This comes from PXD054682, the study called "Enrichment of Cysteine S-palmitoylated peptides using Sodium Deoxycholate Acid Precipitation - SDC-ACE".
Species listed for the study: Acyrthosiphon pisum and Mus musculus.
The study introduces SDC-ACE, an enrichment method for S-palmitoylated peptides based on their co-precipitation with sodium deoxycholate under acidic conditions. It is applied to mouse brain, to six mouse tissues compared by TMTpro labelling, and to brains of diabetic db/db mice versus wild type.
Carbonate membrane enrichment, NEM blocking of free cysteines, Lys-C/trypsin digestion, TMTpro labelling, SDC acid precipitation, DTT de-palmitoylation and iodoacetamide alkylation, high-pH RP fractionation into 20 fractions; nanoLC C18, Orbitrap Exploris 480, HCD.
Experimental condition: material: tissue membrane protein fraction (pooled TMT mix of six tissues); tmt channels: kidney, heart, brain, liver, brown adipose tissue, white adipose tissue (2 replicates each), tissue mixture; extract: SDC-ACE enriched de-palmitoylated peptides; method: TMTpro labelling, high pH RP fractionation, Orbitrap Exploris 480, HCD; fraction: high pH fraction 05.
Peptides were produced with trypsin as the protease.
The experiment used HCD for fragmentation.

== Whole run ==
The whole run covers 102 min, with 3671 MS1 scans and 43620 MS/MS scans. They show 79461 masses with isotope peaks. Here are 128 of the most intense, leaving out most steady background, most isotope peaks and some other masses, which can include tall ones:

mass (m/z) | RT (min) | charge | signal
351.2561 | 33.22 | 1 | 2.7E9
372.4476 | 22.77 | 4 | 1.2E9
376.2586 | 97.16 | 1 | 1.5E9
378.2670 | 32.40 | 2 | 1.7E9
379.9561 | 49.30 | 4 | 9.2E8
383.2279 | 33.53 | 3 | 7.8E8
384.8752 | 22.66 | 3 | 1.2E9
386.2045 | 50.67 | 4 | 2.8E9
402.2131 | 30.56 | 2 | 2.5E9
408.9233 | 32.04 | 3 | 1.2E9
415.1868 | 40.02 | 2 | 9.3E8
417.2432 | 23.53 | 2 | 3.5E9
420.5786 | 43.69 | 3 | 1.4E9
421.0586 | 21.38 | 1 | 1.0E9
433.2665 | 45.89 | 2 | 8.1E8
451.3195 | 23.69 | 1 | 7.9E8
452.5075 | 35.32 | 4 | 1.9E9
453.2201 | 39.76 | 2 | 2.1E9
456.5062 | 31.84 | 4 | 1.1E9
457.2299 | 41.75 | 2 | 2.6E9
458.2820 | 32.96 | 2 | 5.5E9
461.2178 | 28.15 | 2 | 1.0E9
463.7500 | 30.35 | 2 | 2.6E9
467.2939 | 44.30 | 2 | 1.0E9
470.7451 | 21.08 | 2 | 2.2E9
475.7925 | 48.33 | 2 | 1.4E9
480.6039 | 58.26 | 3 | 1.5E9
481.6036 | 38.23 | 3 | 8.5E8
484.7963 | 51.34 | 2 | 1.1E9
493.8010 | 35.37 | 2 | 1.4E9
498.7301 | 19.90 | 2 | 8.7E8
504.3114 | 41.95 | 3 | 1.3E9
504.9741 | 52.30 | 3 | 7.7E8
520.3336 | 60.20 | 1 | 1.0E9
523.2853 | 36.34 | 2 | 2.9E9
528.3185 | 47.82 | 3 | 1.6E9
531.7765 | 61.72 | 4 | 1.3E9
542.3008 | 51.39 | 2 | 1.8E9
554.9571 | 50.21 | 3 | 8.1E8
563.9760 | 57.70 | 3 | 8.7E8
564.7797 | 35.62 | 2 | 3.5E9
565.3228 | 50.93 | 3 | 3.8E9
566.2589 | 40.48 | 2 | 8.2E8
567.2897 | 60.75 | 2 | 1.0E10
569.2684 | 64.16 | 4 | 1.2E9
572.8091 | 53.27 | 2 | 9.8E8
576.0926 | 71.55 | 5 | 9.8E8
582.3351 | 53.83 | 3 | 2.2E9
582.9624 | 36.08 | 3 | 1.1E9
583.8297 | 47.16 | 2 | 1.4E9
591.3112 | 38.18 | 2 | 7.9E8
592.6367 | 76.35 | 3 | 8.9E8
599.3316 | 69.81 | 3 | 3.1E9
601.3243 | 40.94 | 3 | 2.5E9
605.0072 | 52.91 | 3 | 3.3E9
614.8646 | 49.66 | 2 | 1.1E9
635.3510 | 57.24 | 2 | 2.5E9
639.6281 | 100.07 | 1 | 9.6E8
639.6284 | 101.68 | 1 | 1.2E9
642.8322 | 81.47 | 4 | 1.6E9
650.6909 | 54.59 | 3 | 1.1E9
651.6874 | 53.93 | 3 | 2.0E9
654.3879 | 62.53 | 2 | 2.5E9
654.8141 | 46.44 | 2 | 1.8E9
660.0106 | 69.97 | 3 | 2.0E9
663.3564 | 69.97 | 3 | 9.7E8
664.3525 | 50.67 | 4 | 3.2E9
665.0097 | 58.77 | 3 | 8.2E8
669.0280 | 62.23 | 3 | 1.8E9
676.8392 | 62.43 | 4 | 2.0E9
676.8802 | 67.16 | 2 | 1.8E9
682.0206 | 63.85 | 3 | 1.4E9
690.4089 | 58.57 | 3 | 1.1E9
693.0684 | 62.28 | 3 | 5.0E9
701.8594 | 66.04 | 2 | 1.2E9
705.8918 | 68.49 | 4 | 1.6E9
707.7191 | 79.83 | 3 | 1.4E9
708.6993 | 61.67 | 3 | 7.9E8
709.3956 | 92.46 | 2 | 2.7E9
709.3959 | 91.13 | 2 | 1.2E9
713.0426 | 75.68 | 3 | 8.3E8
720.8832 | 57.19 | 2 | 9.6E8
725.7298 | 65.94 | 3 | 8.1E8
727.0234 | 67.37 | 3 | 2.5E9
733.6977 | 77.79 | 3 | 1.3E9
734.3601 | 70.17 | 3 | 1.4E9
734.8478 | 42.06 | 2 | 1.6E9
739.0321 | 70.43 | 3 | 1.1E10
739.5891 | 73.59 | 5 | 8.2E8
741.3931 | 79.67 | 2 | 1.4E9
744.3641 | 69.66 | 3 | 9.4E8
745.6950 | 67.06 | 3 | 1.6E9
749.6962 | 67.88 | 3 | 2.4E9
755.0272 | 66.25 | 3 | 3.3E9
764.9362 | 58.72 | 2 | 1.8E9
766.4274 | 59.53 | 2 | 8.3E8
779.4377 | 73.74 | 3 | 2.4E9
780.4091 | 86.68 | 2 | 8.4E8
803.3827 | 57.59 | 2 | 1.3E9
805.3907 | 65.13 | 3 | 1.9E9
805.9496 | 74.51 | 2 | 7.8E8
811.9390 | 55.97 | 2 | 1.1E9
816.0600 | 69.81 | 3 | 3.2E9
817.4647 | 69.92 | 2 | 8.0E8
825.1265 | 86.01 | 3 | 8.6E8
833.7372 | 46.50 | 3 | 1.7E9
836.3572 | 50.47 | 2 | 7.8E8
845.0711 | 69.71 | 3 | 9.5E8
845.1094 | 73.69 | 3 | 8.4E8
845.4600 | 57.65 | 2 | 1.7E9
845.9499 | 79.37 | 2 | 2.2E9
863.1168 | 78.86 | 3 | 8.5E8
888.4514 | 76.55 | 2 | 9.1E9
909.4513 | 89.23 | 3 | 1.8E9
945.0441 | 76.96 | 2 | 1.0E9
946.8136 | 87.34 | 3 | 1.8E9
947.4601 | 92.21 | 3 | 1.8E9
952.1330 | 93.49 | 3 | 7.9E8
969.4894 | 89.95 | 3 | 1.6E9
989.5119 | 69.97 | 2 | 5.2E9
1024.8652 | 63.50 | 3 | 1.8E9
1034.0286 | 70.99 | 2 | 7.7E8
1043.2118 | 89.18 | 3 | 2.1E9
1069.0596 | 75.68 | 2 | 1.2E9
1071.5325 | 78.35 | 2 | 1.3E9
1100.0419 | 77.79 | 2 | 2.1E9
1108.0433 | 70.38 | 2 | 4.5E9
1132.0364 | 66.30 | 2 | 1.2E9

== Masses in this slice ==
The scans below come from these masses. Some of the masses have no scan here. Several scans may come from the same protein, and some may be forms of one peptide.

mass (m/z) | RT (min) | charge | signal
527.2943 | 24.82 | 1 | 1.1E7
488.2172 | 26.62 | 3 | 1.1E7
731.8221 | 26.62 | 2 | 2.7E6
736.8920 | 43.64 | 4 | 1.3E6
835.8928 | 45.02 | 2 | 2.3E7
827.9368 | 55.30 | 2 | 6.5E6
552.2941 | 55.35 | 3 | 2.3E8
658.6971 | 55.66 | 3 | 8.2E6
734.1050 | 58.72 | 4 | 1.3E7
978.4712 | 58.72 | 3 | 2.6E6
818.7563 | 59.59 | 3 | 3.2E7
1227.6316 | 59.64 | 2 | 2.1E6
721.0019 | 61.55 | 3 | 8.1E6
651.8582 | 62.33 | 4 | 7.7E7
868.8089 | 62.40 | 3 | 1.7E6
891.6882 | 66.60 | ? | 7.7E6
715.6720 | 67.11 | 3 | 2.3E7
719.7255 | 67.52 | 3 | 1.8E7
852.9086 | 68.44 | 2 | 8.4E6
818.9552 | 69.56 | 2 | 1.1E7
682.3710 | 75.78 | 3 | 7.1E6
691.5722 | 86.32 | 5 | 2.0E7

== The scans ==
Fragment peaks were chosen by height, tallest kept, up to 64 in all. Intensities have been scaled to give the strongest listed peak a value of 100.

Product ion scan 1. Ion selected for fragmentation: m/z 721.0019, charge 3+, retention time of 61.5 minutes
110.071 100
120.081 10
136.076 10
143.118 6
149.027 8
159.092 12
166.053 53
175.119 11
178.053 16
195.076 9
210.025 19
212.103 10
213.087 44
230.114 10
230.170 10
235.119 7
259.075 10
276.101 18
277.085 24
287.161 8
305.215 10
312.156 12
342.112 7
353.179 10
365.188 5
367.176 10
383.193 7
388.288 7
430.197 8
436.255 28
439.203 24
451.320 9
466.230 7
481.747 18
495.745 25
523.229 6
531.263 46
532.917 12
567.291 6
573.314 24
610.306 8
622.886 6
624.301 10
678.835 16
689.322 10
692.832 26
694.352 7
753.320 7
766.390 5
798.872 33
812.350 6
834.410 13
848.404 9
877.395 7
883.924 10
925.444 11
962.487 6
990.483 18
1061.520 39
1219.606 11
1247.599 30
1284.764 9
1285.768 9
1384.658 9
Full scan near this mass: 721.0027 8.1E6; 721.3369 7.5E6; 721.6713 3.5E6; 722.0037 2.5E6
Best hit: [TMTpro]-MHC[Carbamidomethyl]SGLAWHPDVATQM[Oxidation]
Certainty: 99%
From: Protein transport protein Sec31A (Sec31a, Q3UPL0)
Matched peaks: immonium H (110.071), immonium W (159.092), y1 (166.053), PD internal (213.087), y2-CH4SO (230.114), HP internal (235.119), y2-H2O (276.101), y2-NH3 (277.085), b2^2 (287.161), tag ion (305.215), PDV internal (312.156), b3^2 (367.176), PDVA internal (383.193), b5-H2O^2 (430.197), b1 (436.255), b5^2 (439.203), b6^2 (495.745), b7^2 (531.263), b2 (573.314), b8^2 (624.301), b9^2 (692.832), b11^2 (798.872), b12^2 (848.404), b5 (877.395), b13^2 (883.924), b14-H2O^2 (925.444), a6 (962.487), b6 (990.483), b7 (1061.520), a8 (1219.606), b8 (1247.599), b9 (1384.658)

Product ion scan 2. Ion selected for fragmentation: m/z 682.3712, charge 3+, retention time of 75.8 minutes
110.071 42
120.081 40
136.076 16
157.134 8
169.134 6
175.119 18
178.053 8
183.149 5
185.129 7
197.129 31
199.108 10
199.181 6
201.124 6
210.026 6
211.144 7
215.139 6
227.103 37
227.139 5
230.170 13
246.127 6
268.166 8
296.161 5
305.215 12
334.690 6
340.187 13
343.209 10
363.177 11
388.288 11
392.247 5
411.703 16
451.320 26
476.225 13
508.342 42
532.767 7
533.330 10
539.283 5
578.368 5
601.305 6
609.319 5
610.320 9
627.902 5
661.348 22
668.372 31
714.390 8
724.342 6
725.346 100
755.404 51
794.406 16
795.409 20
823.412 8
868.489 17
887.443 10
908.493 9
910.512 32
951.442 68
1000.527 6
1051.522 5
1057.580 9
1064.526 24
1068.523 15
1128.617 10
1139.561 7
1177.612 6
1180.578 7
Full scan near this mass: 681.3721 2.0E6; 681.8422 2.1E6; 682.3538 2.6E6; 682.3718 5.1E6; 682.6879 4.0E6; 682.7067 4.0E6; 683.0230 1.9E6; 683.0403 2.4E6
Best hit: [TMTpro]-SM[Oxidation]ADPELLLSC[Carbamidomethyl]GK[TMTpro]
Certainty: 99%
From: Protein transport protein Sec31A (Sec31a, Q3UPL0)
Matched peaks: tag ion (305.215), y3^2 (334.690), PEL internal (340.187), b1 (392.247), y1 (451.320), y2 (508.342), b2 (539.283), b3 (610.320), b4-CH4SO (661.348), y3 (668.372), b4 (725.346), y4 (755.404), y5 (868.489), b6-CH4SO (887.443), b6 (951.442), b7-CH4SO (1000.527), b7 (1064.526), b8 (1177.612)

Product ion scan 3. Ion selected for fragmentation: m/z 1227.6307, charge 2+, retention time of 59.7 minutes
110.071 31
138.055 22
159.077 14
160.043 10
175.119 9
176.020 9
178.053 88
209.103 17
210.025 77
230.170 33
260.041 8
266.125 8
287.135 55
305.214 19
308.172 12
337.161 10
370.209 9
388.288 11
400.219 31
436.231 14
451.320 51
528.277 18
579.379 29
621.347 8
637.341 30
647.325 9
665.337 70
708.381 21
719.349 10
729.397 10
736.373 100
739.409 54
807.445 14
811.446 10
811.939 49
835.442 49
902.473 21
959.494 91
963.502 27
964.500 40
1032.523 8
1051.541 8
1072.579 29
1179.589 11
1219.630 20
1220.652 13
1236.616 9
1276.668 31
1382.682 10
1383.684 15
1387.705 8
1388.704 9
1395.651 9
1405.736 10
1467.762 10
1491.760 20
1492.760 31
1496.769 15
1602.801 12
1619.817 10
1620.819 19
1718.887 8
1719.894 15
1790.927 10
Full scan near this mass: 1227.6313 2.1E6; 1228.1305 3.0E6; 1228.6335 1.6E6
Best hit: SAQLQHAVQSQGFIGYC[Carbamidomethyl]QK[TMTpro]
Certainty: 99%
From: Protein transport protein Sec31A (Sec31a, Q3UPL0)
Matched peaks: immonium H (110.071), b2 (159.077), HA internal (209.103), QH internal (266.125), b3 (287.135), tag ion (305.214), HAV internal (308.172), QHA internal (337.161), QLQ internal (370.209), b4 (400.219), QHAV internal (436.231), y1 (451.320), b5 (528.277), y2 (579.379), a6 (637.341), b6-H2O (647.325), b6 (665.337), a7 (708.381), b7-NH3 (719.349), b7 (736.373), y3 (739.409), a8 (807.445), b8 (835.442), y4 (902.473), y5 (959.494), b9 (963.502), b10-H2O (1032.523), y6 (1072.579), y8 (1276.668), b13 (1382.682), b13 13C (1383.684), y9-NH3 (1387.705), y9-NH3 13C (1388.704), y10 (1491.760), y10 13C (1492.760), y11-NH3 (1602.801), y11 (1619.817), y11 13C (1620.819), y12 (1718.887), y12 13C (1719.894)

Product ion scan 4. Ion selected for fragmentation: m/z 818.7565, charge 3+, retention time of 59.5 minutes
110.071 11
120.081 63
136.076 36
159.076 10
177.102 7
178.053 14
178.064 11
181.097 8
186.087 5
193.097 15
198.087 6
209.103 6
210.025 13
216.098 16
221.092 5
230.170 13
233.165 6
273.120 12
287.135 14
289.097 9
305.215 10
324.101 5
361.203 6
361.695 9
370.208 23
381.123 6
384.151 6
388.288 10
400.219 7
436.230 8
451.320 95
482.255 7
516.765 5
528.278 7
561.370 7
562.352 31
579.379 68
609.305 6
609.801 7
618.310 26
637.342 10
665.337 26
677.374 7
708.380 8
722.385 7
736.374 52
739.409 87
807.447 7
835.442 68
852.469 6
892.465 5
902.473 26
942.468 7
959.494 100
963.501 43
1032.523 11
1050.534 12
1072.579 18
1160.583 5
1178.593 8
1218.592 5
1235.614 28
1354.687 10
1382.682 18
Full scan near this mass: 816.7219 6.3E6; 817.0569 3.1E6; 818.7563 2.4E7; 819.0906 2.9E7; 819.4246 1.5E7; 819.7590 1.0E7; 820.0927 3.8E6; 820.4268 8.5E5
Same neutral mass as scan 3, in a different charge state and at about the same time. Shared peaks include that scan's b9, b13, y1, y2, y3, y4, y5 and y6.
Best hit: SAQLQHAVQSQGFIGYC[Carbamidomethyl]QK[TMTpro]
Certainty: 99%
From: Protein transport protein Sec31A (Sec31a, Q3UPL0)
Matched peaks: immonium H (110.071), immonium F (120.081), immonium Y (136.076), b2 (159.076), QG internal (186.087), GY-CO internal (193.097), QS-H2O internal (198.087), HA internal (209.103), QS internal (216.098), GY internal (221.092), SQG internal (273.120), b3 (287.135), C[Carbamidomethyl]Q internal (289.097), tag ion (305.215), YC[Carbamidomethyl] internal (324.101), y3-NH3^2 (361.695), y3^2 (370.208), GYC[Carbamidomethyl] internal (381.123), b4 (400.219), QHAV internal (436.230), y1 (451.320), b9^2 (482.255), b10-H2O^2 (516.765), b5 (528.278), y2-H2O (561.370), y2-NH3 (562.352), y2 (579.379), b12-H2O^2 (609.305), b12-NH3^2 (609.801), b12^2 (618.310), a6 (637.342), b6 (665.337), a7 (708.380), y3-NH3 (722.385), b7 (736.374), y3 (739.409), a8 (807.447), b8 (835.442), y4 (902.473), y5-NH3 (942.468), y5 (959.494), b9 (963.501), b10-H2O (1032.523), b10 (1050.534), y6 (1072.579), b11-H2O (1160.583), b11 (1178.593), b12-NH3 (1218.592), b12 (1235.614), a13 (1354.687), b13 (1382.682)

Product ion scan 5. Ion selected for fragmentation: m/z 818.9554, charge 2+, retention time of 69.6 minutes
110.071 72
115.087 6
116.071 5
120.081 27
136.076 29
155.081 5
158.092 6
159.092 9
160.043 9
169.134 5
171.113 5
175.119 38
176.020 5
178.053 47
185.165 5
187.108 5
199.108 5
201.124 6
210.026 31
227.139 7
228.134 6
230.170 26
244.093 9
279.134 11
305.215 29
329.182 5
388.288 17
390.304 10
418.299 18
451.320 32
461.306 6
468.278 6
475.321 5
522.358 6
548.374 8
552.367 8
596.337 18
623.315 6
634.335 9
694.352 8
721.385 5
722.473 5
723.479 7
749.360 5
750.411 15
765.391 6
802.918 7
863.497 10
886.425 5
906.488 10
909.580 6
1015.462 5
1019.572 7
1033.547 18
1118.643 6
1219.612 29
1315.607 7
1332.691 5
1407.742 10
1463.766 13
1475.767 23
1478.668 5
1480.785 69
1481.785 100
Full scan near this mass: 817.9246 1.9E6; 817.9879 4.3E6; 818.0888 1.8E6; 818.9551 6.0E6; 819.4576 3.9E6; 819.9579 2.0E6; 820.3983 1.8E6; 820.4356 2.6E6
Best hit: [TMTpro]-IGEGSTGIVC[Carbamidomethyl]LAR
Certainty: 99%
From: Serine/threonine-protein kinase PAK 6 (Pak6, Q3ULB5)
Matched peaks: y1-NH3 (158.092), y1 (175.119), tag ion (305.215), a1 (390.304), b1 (418.299), b2 (475.321), b7 (906.488), b8 (1019.572), y10 (1033.547), b9 (1118.643), y12 (1219.612)

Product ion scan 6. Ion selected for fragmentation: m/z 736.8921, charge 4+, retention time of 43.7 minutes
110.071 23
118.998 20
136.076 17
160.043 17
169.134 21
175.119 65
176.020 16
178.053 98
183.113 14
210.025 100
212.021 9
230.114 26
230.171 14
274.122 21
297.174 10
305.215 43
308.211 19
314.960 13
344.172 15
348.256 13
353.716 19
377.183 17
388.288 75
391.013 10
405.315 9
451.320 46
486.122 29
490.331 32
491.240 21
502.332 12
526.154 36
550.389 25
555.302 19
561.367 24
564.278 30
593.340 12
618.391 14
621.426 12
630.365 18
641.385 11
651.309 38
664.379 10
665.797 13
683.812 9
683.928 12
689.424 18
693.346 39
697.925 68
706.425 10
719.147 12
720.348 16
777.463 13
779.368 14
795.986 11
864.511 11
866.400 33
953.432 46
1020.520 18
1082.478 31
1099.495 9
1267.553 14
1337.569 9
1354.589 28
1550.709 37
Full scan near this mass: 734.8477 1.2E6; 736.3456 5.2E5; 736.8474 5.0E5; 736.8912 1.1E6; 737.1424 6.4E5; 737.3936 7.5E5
Best hit: LC[Carbamidomethyl]K[TMTpro]AQGK[TMTpro]PVSGQESSQSPYER
Certainty: 99%
From: Protein transport protein Sec31A (Sec31a, Q3UPL0)
Matched peaks: immonium Y (136.076), y1 (175.119), b2 (274.122), tag ion (305.215), b3^2 (353.716), y4 (564.278), QGK[TMTpro] internal (618.391), y5 (651.309), C[Carbamidomethyl]K[TMTpro]A internal (664.379), K[TMTpro]AQG internal (689.424), b7^2 (697.925), b3 (706.425), b4 (777.463), y6 (779.368), b9^2 (795.986), y7 (866.400), y8 (953.432), y16^2 (1020.520), y9 (1082.478), y11 (1267.553), y12-NH3 (1337.569), y12 (1354.589), y14 (1550.709)

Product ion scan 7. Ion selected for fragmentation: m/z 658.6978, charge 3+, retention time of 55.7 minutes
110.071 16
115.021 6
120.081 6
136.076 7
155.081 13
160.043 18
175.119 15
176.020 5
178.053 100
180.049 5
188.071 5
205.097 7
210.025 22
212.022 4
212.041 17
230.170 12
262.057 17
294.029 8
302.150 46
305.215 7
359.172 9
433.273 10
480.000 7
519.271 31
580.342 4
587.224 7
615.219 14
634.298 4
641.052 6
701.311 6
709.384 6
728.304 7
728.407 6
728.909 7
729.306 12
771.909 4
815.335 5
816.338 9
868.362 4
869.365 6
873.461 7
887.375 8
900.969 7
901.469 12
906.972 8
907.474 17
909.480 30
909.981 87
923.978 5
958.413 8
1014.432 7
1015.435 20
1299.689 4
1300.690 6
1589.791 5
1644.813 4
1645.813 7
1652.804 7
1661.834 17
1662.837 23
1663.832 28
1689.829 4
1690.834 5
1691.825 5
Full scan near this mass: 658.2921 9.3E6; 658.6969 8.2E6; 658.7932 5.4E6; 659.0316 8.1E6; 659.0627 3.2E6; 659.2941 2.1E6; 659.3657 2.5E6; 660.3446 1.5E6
Best hit: [TMTpro]-QFEQAK[TMTpro]DAC[Carbamidomethyl]LR
Certainty: 90%
From: Gamma-soluble NSF attachment protein (Napg, Q9CWZ7)
Matched peaks: immonium F (120.081), y1 (175.119), tag ion (305.215), b1 (433.273), y4 (519.271), b2 (580.342), y5 (634.298), b3 (709.384), b7^2 (728.407), b7^2 13C (728.909)

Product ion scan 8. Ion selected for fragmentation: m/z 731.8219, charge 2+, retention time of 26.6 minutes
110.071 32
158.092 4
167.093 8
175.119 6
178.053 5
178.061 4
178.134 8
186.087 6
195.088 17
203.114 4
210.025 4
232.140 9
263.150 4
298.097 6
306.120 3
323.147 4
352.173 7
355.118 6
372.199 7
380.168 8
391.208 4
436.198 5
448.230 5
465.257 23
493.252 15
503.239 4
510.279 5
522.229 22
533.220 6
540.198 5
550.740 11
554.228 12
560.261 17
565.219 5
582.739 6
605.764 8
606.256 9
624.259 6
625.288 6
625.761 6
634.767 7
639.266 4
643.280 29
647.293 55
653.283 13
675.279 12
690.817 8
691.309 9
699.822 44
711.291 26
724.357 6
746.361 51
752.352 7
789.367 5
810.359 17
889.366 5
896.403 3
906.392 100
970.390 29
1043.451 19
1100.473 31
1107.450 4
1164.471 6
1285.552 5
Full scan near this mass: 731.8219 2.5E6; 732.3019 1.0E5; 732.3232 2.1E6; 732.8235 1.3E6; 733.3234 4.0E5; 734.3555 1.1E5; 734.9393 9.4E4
Best hit: IGQGHC[Carbamidomethyl]VSGMGM[Oxidation]GR
Certainty: 85%
Next best: IGQGHC[Carbamidomethyl]VSGM[Oxidation]GMGR - 15%
From: Fibrillin-1 (Fbn1, Q61554)
Matched peaks, assuming the first: immonium H (110.071), y1-NH3 (158.092), y1 (175.119), y2 (232.140), QGH internal (323.147), GHC[Carbamidomethyl] internal (355.118), y4-CH4SO (372.199), GQGH internal (380.168), y4 (436.198), a5 (465.257), b5 (493.252), y5-CH4SO (503.239), y10-CH4SO^2 (522.229), y11-CH4SO^2 (550.740), y10^2 (554.228), y6-CH4SO (560.261), y11^2 (582.739), y6 (624.259), a6 (625.288), y13-CH4SO^2 (643.280), y7-CH4SO (647.293), b6 (653.283), y13^2 (675.279), p-CH4SO^2 (699.822), y7 (711.291), a7 (724.357), y8-CH4SO (746.361), b7 (752.352), y8 (810.359), b9 (896.403), y9-CH4SO (906.392), y9 (970.390), y10-CH4SO (1043.451), y11-CH4SO (1100.473), y10 (1107.450), y11 (1164.471), y13-CH4SO (1285.552)

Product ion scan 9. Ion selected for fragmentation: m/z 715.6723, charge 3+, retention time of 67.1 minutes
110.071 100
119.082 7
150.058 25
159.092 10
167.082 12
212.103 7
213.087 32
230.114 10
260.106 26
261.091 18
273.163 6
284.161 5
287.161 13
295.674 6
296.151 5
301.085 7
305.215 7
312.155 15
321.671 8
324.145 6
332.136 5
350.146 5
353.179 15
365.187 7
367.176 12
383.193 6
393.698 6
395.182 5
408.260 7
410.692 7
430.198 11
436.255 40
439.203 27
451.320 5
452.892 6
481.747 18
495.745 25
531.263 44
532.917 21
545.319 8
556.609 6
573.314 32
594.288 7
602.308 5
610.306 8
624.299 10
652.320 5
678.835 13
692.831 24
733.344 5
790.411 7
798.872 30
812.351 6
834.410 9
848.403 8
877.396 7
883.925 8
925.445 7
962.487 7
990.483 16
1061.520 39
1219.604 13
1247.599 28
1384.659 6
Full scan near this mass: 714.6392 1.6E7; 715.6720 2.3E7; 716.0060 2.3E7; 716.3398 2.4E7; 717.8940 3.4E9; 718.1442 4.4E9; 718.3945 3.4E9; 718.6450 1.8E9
Against scan 1, this peptide measures about 15.99 Da lighter. Recurring here: scan 1's b7^2, b8, b8^2, b9, b9^2, b11^2, b12^2 and b13^2.
Best hit: [TMTpro]-MHC[Carbamidomethyl]SGLAWHPDVATQM
Certainty: 99%
From: Protein transport protein Sec31A (Sec31a, Q3UPL0)
Matched peaks: immonium H (110.071), y1 (150.058), immonium W (159.092), TQ-H2O internal (212.103), PD internal (213.087), TQ internal (230.114), y2-H2O (260.106), y2-NH3 (261.091), b2^2 (287.161), WH-CO internal (296.151), tag ion (305.215), PDV internal (312.155), WH internal (324.145), HPD internal (350.146), b3^2 (367.176), PDVA internal (383.193), AWH internal (395.182), a1 (408.260), b4^2 (410.692), b5-H2O^2 (430.198), b1 (436.255), b5^2 (439.203), b6^2 (495.745), b7^2 (531.263), a2 (545.319), b2 (573.314), b8^2 (624.299), b9^2 (692.831), b3 (733.344), b11^2 (798.872), b12^2 (848.403), b5 (877.396), b13^2 (883.925), b14-H2O^2 (925.445), a6 (962.487), b6 (990.483), b7 (1061.520), a8 (1219.604), b8 (1247.599), b9 (1384.659)

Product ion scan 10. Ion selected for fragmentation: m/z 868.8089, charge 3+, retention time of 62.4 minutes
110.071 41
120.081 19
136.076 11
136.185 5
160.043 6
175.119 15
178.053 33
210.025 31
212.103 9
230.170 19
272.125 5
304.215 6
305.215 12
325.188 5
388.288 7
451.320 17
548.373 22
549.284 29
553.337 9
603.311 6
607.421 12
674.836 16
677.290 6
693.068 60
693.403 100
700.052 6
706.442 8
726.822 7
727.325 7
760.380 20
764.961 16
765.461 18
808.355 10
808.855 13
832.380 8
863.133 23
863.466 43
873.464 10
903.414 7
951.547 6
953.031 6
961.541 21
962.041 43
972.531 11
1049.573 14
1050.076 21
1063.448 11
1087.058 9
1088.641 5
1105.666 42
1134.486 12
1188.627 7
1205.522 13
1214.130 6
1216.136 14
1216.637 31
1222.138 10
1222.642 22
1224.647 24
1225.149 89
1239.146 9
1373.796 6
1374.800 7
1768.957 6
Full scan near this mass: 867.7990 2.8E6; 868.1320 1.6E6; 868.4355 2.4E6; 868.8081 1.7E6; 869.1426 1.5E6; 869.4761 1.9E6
Best hit: [TMTpro]-SDSAIYRC[Carbamidomethyl]EVVALNDRK[TMTpro]
Certainty: 90%
From: Junctional adhesion molecule C (Jam3, Q9D8B7)
Matched peaks: immonium Y (136.076), y2^2 (304.215), tag ion (305.215), y1 (451.320), y2 (607.421), y15^3 (700.052), p-NH3^3 (863.133), p-NH3^3 13C (863.466), y13-H2O^2 (961.541), y13-H2O^2 13C (962.041), y15^2 (1049.573), y15^2 13C (1050.076)

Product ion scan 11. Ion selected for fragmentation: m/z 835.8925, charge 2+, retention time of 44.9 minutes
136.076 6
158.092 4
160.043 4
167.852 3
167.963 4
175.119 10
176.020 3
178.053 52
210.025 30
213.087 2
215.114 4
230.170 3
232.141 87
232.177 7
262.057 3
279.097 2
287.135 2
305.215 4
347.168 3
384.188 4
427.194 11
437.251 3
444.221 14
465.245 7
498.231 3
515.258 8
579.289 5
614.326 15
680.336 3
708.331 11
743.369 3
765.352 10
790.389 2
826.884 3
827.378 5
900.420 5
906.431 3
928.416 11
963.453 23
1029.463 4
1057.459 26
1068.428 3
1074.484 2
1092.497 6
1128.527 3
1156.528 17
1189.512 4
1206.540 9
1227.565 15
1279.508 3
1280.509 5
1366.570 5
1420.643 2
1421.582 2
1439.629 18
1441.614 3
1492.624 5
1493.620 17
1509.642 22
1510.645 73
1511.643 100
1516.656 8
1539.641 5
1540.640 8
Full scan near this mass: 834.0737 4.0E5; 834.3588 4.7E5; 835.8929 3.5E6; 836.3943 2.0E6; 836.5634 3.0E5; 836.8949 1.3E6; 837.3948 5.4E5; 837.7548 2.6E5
Best hit: [TMTpro]-C[Carbamidomethyl]NEGYEVAPDGR
Certainty: 99%
From: Fibrillin-1 (Fbn1, Q61554)
Matched peaks: immonium Y (136.076), y1-NH3 (158.092), y1 (175.119), PD internal (213.087), y2-NH3 (215.114), y2 (232.141), tag ion (305.215), y3 (347.168), y4-NH3 (427.194), a1 (437.251), y4 (444.221), b1 (465.245), y5-NH3 (498.231), y5 (515.258), b2 (579.289), y6 (614.326), a3 (680.336), b3 (708.331), y7 (743.369), b4 (765.352), p-H2O^2 (826.884), p-NH3^2 (827.378), a5 (900.420), y8 (906.431), b5 (928.416), y9 (963.453), a6 (1029.463), b6 (1057.459), y10-H2O (1074.484), y10 (1092.497), a7 (1128.527), b7 (1156.528), y11-NH3 (1189.512), y11 (1206.540), b8 (1227.565)

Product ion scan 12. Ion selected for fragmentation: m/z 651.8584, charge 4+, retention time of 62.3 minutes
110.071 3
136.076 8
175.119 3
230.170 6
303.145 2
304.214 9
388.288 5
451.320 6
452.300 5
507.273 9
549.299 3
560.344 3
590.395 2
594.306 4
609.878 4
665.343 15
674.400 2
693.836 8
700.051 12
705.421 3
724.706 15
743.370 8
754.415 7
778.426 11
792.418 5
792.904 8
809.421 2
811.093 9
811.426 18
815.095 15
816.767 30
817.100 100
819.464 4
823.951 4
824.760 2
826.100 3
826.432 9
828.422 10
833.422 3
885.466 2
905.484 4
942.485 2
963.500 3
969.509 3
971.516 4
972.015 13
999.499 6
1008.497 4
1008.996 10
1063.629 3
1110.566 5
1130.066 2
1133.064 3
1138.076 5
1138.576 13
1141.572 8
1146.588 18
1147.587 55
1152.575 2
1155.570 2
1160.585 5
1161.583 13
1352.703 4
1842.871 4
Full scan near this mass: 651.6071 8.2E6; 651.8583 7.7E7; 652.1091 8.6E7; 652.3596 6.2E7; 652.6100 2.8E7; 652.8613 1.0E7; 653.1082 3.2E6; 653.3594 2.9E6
The same neutral mass as scan 10, in a different charge state and at about the same time. Recurring here: that scan's y1, y2^2 and y15^3.
Best hit: [TMTpro]-SDSAIYRC[Carbamidomethyl]EVVALNDRK[TMTpro]
Certainty: 99%
From: Junctional adhesion molecule C (Jam3, Q9D8B7)
Matched peaks: immonium Y (136.076), y2^2 (304.214), y1 (451.320), b2 (507.273), b7^2 (549.299), y7^2 (560.344), y2-NH3 (590.395), b3 (594.306), y8^2 (609.878), b4 (665.343), y9^2 (674.400), b9^2 (693.836), y15^3 (700.051), y3-NH3 (705.421), b10^2 (743.370), y10^2 (754.415), b5 (778.426), b11^2 (792.904), y4-NH3 (819.464), y11-NH3^2 (823.951), b12^2 (828.422), y12-NH3^2 (905.484), b15^2 (999.499)

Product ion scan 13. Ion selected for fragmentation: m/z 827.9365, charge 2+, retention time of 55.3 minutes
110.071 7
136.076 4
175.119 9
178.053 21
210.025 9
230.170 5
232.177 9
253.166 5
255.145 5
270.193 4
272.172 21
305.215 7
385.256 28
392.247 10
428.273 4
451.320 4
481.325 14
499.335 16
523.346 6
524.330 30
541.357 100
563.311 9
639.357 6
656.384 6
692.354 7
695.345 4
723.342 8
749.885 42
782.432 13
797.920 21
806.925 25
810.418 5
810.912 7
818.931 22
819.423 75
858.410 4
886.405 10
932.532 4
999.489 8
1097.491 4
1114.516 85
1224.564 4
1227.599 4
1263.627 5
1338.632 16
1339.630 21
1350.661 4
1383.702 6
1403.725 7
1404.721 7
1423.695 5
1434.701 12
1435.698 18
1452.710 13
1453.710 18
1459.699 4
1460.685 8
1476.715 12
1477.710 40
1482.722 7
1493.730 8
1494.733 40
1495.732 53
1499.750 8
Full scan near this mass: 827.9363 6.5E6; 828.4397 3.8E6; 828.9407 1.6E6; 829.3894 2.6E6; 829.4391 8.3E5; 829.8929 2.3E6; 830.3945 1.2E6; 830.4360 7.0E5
Best hit: [TMTpro]-SGNC[Carbamidomethyl]YLDIRPR
Certainty: 99%
From: Fibrillin-1 (Fbn1, Q61554)
Matched peaks: immonium Y (136.076), y1 (175.119), y2-NH3 (255.145), IR internal (270.193), y2 (272.172), tag ion (305.215), b1 (392.247), y3 (428.273), y4-H2O (523.346), y4-NH3 (524.330), y4 (541.357), b3 (563.311), y5-NH3 (639.357), y5 (656.384), b9^2 (692.354), a4 (695.345), b4 (723.342), p-H2O^2 (818.931), p-NH3^2 (819.423), a5 (858.410), b5 (886.405), y7 (932.532), b6 (999.489), b7-NH3 (1097.491), b7 (1114.516), b8 (1227.599), y10 (1263.627), b9 (1383.702)

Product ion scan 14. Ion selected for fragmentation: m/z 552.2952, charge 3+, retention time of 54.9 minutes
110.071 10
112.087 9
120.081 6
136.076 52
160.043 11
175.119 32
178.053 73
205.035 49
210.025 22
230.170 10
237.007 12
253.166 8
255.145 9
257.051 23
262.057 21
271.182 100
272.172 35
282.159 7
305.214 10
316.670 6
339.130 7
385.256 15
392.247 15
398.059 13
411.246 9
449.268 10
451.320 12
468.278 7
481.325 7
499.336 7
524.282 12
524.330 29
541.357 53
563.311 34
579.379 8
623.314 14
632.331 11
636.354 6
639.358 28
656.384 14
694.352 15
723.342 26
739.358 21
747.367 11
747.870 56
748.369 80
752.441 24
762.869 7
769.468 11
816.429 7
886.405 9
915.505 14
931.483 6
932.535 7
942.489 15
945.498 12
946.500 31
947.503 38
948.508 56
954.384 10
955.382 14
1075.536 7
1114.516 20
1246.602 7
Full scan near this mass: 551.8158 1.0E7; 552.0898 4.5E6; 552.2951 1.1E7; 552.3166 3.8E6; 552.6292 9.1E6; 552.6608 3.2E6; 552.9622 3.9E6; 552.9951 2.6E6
Same neutral mass as scan 13, at another charge and at about the same time. Recurring here: scan 13's b4, b5, b7, y1, y2, y4, y5 and y7.
Best hit: [TMTpro]-SGNC[Carbamidomethyl]YLDIRPR
Certainty: 99%
From: Fibrillin-1 (Fbn1, Q61554)
Matched peaks: immonium R-NH3 (112.087), immonium Y (136.076), y1 (175.119), y2-NH3 (255.145), y4^2 (271.182), y2 (272.172), tag ion (305.214), b1 (392.247), y3-NH3 (411.246), b2 (449.268), y4-NH3 (524.330), y4 (541.357), b3 (563.311), y10-H2O^2 (623.314), y5-NH3 (639.358), y5 (656.384), b4 (723.342), y6-NH3 (752.441), y6 (769.468), b5 (886.405), y7-NH3 (915.505), y7 (932.535), y8-NH3 (1075.536), b7 (1114.516), y10-NH3 (1246.602)

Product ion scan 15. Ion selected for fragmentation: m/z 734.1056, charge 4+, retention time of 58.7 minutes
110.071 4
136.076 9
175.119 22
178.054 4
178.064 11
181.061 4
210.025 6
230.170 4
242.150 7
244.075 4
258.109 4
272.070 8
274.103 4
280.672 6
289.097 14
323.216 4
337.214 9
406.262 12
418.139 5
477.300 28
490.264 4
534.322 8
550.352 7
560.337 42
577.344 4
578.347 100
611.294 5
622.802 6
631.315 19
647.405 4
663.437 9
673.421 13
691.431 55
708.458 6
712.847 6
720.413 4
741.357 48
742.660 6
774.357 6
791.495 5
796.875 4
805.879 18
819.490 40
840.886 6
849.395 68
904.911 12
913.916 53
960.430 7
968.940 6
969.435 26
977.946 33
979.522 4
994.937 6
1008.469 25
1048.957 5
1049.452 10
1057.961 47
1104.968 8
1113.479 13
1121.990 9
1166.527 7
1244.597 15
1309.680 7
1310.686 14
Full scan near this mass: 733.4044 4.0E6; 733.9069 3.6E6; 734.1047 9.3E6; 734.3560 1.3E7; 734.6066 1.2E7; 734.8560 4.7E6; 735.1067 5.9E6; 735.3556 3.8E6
Best hit: [TMTpro]-TATLQC[Carbamidomethyl]QESEGYPRPHYSWYR
Certainty: 99%
From: Junctional adhesion molecule C (Jam3, Q9D8B7)
Matched peaks: immonium H (110.071), immonium Y (136.076), y1 (175.119), LQ internal (242.150), QE internal (258.109), SEG internal (274.103), QC[Carbamidomethyl] internal (289.097), b1 (406.262), C[Carbamidomethyl]QE internal (418.139), b2 (477.300), a3 (550.352), b3-H2O (560.337), b3 (578.347), y4 (611.294), y9-NH3^2 (622.802), y9^2 (631.315), a4 (663.437), b4-H2O (673.421), b4 (691.431), y10^2 (712.847), y11^2 (741.357), y5 (774.357), a5 (791.495), y12-H2O^2 (796.875), y12^2 (805.879), b5 (819.490), y13-NH3^2 (840.886), y13^2 (849.395), y14-H2O^2 (904.911), y14^2 (913.916), y15-H2O^2 (968.940), y15-NH3^2 (969.435), y15^2 (977.946), b6 (979.522), y7 (1008.469), y16-H2O^2 (1048.957), y16-NH3^2 (1049.452), y16^2 (1057.961), y17-NH3^2 (1113.479), y17^2 (1121.990), y9-NH3 (1244.597)

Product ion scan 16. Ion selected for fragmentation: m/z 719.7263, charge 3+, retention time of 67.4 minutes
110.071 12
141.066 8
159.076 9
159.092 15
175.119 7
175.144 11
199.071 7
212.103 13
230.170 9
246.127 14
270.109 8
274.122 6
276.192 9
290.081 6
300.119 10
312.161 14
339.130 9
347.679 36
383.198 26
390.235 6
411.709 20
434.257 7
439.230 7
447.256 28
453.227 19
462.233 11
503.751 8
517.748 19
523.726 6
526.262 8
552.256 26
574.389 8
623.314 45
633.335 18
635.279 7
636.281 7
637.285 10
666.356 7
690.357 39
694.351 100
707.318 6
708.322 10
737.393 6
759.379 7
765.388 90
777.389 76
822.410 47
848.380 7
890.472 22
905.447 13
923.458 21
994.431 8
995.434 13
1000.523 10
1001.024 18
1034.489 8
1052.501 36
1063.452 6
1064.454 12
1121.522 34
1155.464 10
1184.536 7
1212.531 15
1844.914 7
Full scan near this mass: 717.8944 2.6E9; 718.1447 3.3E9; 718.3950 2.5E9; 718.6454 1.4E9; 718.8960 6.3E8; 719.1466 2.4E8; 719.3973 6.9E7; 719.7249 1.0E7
Best hit: [TMTpro]-EIVESC[Carbamidomethyl]DLK[TMTpro]NWR
Certainty: 60%
From: Protein transport protein Sec31A (Sec31a, Q3UPL0), if the peptide is right
Matched peaks: immonium W (159.092), y1 (175.119), b1 (434.257), b10-NH3^2 (890.472)

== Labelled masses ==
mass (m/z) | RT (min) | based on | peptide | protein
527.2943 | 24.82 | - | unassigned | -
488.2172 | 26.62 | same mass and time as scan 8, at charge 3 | IGQGHC[Carbamidomethyl]VSGMGM[Oxidation]GR (site uncertain) | Fbn1
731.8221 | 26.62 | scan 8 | IGQGHC[Carbamidomethyl]VSGMGM[Oxidation]GR (site uncertain) | Fbn1
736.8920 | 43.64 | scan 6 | LC[Carbamidomethyl]K[TMTpro]AQGK[TMTpro]PVSGQESSQSPYER | Sec31a
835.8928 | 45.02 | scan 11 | [TMTpro]-C[Carbamidomethyl]NEGYEVAPDGR | Fbn1
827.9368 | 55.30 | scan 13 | [TMTpro]-SGNC[Carbamidomethyl]YLDIRPR | Fbn1
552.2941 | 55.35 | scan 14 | [TMTpro]-SGNC[Carbamidomethyl]YLDIRPR | Fbn1
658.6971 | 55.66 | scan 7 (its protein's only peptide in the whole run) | [TMTpro]-QFEQAK[TMTpro]DAC[Carbamidomethyl]LR | Napg (rests on one peptide)
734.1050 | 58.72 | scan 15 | [TMTpro]-TATLQC[Carbamidomethyl]QESEGYPRPHYSWYR | Jam3
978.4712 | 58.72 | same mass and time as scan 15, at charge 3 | [TMTpro]-TATLQC[Carbamidomethyl]QESEGYPRPHYSWYR | Jam3
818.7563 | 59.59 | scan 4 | SAQLQHAVQSQGFIGYC[Carbamidomethyl]QK[TMTpro] | Sec31a
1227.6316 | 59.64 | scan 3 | SAQLQHAVQSQGFIGYC[Carbamidomethyl]QK[TMTpro] | Sec31a
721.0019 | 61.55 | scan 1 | [TMTpro]-MHC[Carbamidomethyl]SGLAWHPDVATQM[Oxidation] | Sec31a
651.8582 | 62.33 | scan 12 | [TMTpro]-SDSAIYRC[Carbamidomethyl]EVVALNDRK[TMTpro] | Jam3
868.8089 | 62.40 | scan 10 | [TMTpro]-SDSAIYRC[Carbamidomethyl]EVVALNDRK[TMTpro] | Jam3
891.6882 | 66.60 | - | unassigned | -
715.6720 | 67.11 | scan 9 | [TMTpro]-MHC[Carbamidomethyl]SGLAWHPDVATQM | Sec31a
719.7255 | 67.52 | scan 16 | [TMTpro]-EIVESC[Carbamidomethyl]DLK[TMTpro]NWR (uncertain) | Sec31a, if the peptide is right
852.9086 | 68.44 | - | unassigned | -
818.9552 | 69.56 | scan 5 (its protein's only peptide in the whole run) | [TMTpro]-IGEGSTGIVC[Carbamidomethyl]LAR | Pak6 (rests on one peptide)
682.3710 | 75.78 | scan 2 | [TMTpro]-SM[Oxidation]ADPELLLSC[Carbamidomethyl]GK[TMTpro] | Sec31a
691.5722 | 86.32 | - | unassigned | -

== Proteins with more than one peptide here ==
- Scans 1, 2, 3, 4, 6 and 9: 4 peptides of Protein transport protein Sec31A (Sec31a, Q3UPL0). These scans cover residues 214-229, 269-281, 441-459 and 785-805 of its 1230 residues. Scan 16 may belong here too.
- Scans 8, 11, 13 and 14: 3 peptides of Fibrillin-1 (Fbn1, Q61554). These scans cover residues 1533-1543, 1960-1971 and 2683-2696 of its 2873 residues.
- Scans 10, 12 and 15: 2 peptides of Junctional adhesion molecule C (Jam3, Q9D8B7). These scans cover residues 108-124 and 155-175 of its 310 residues.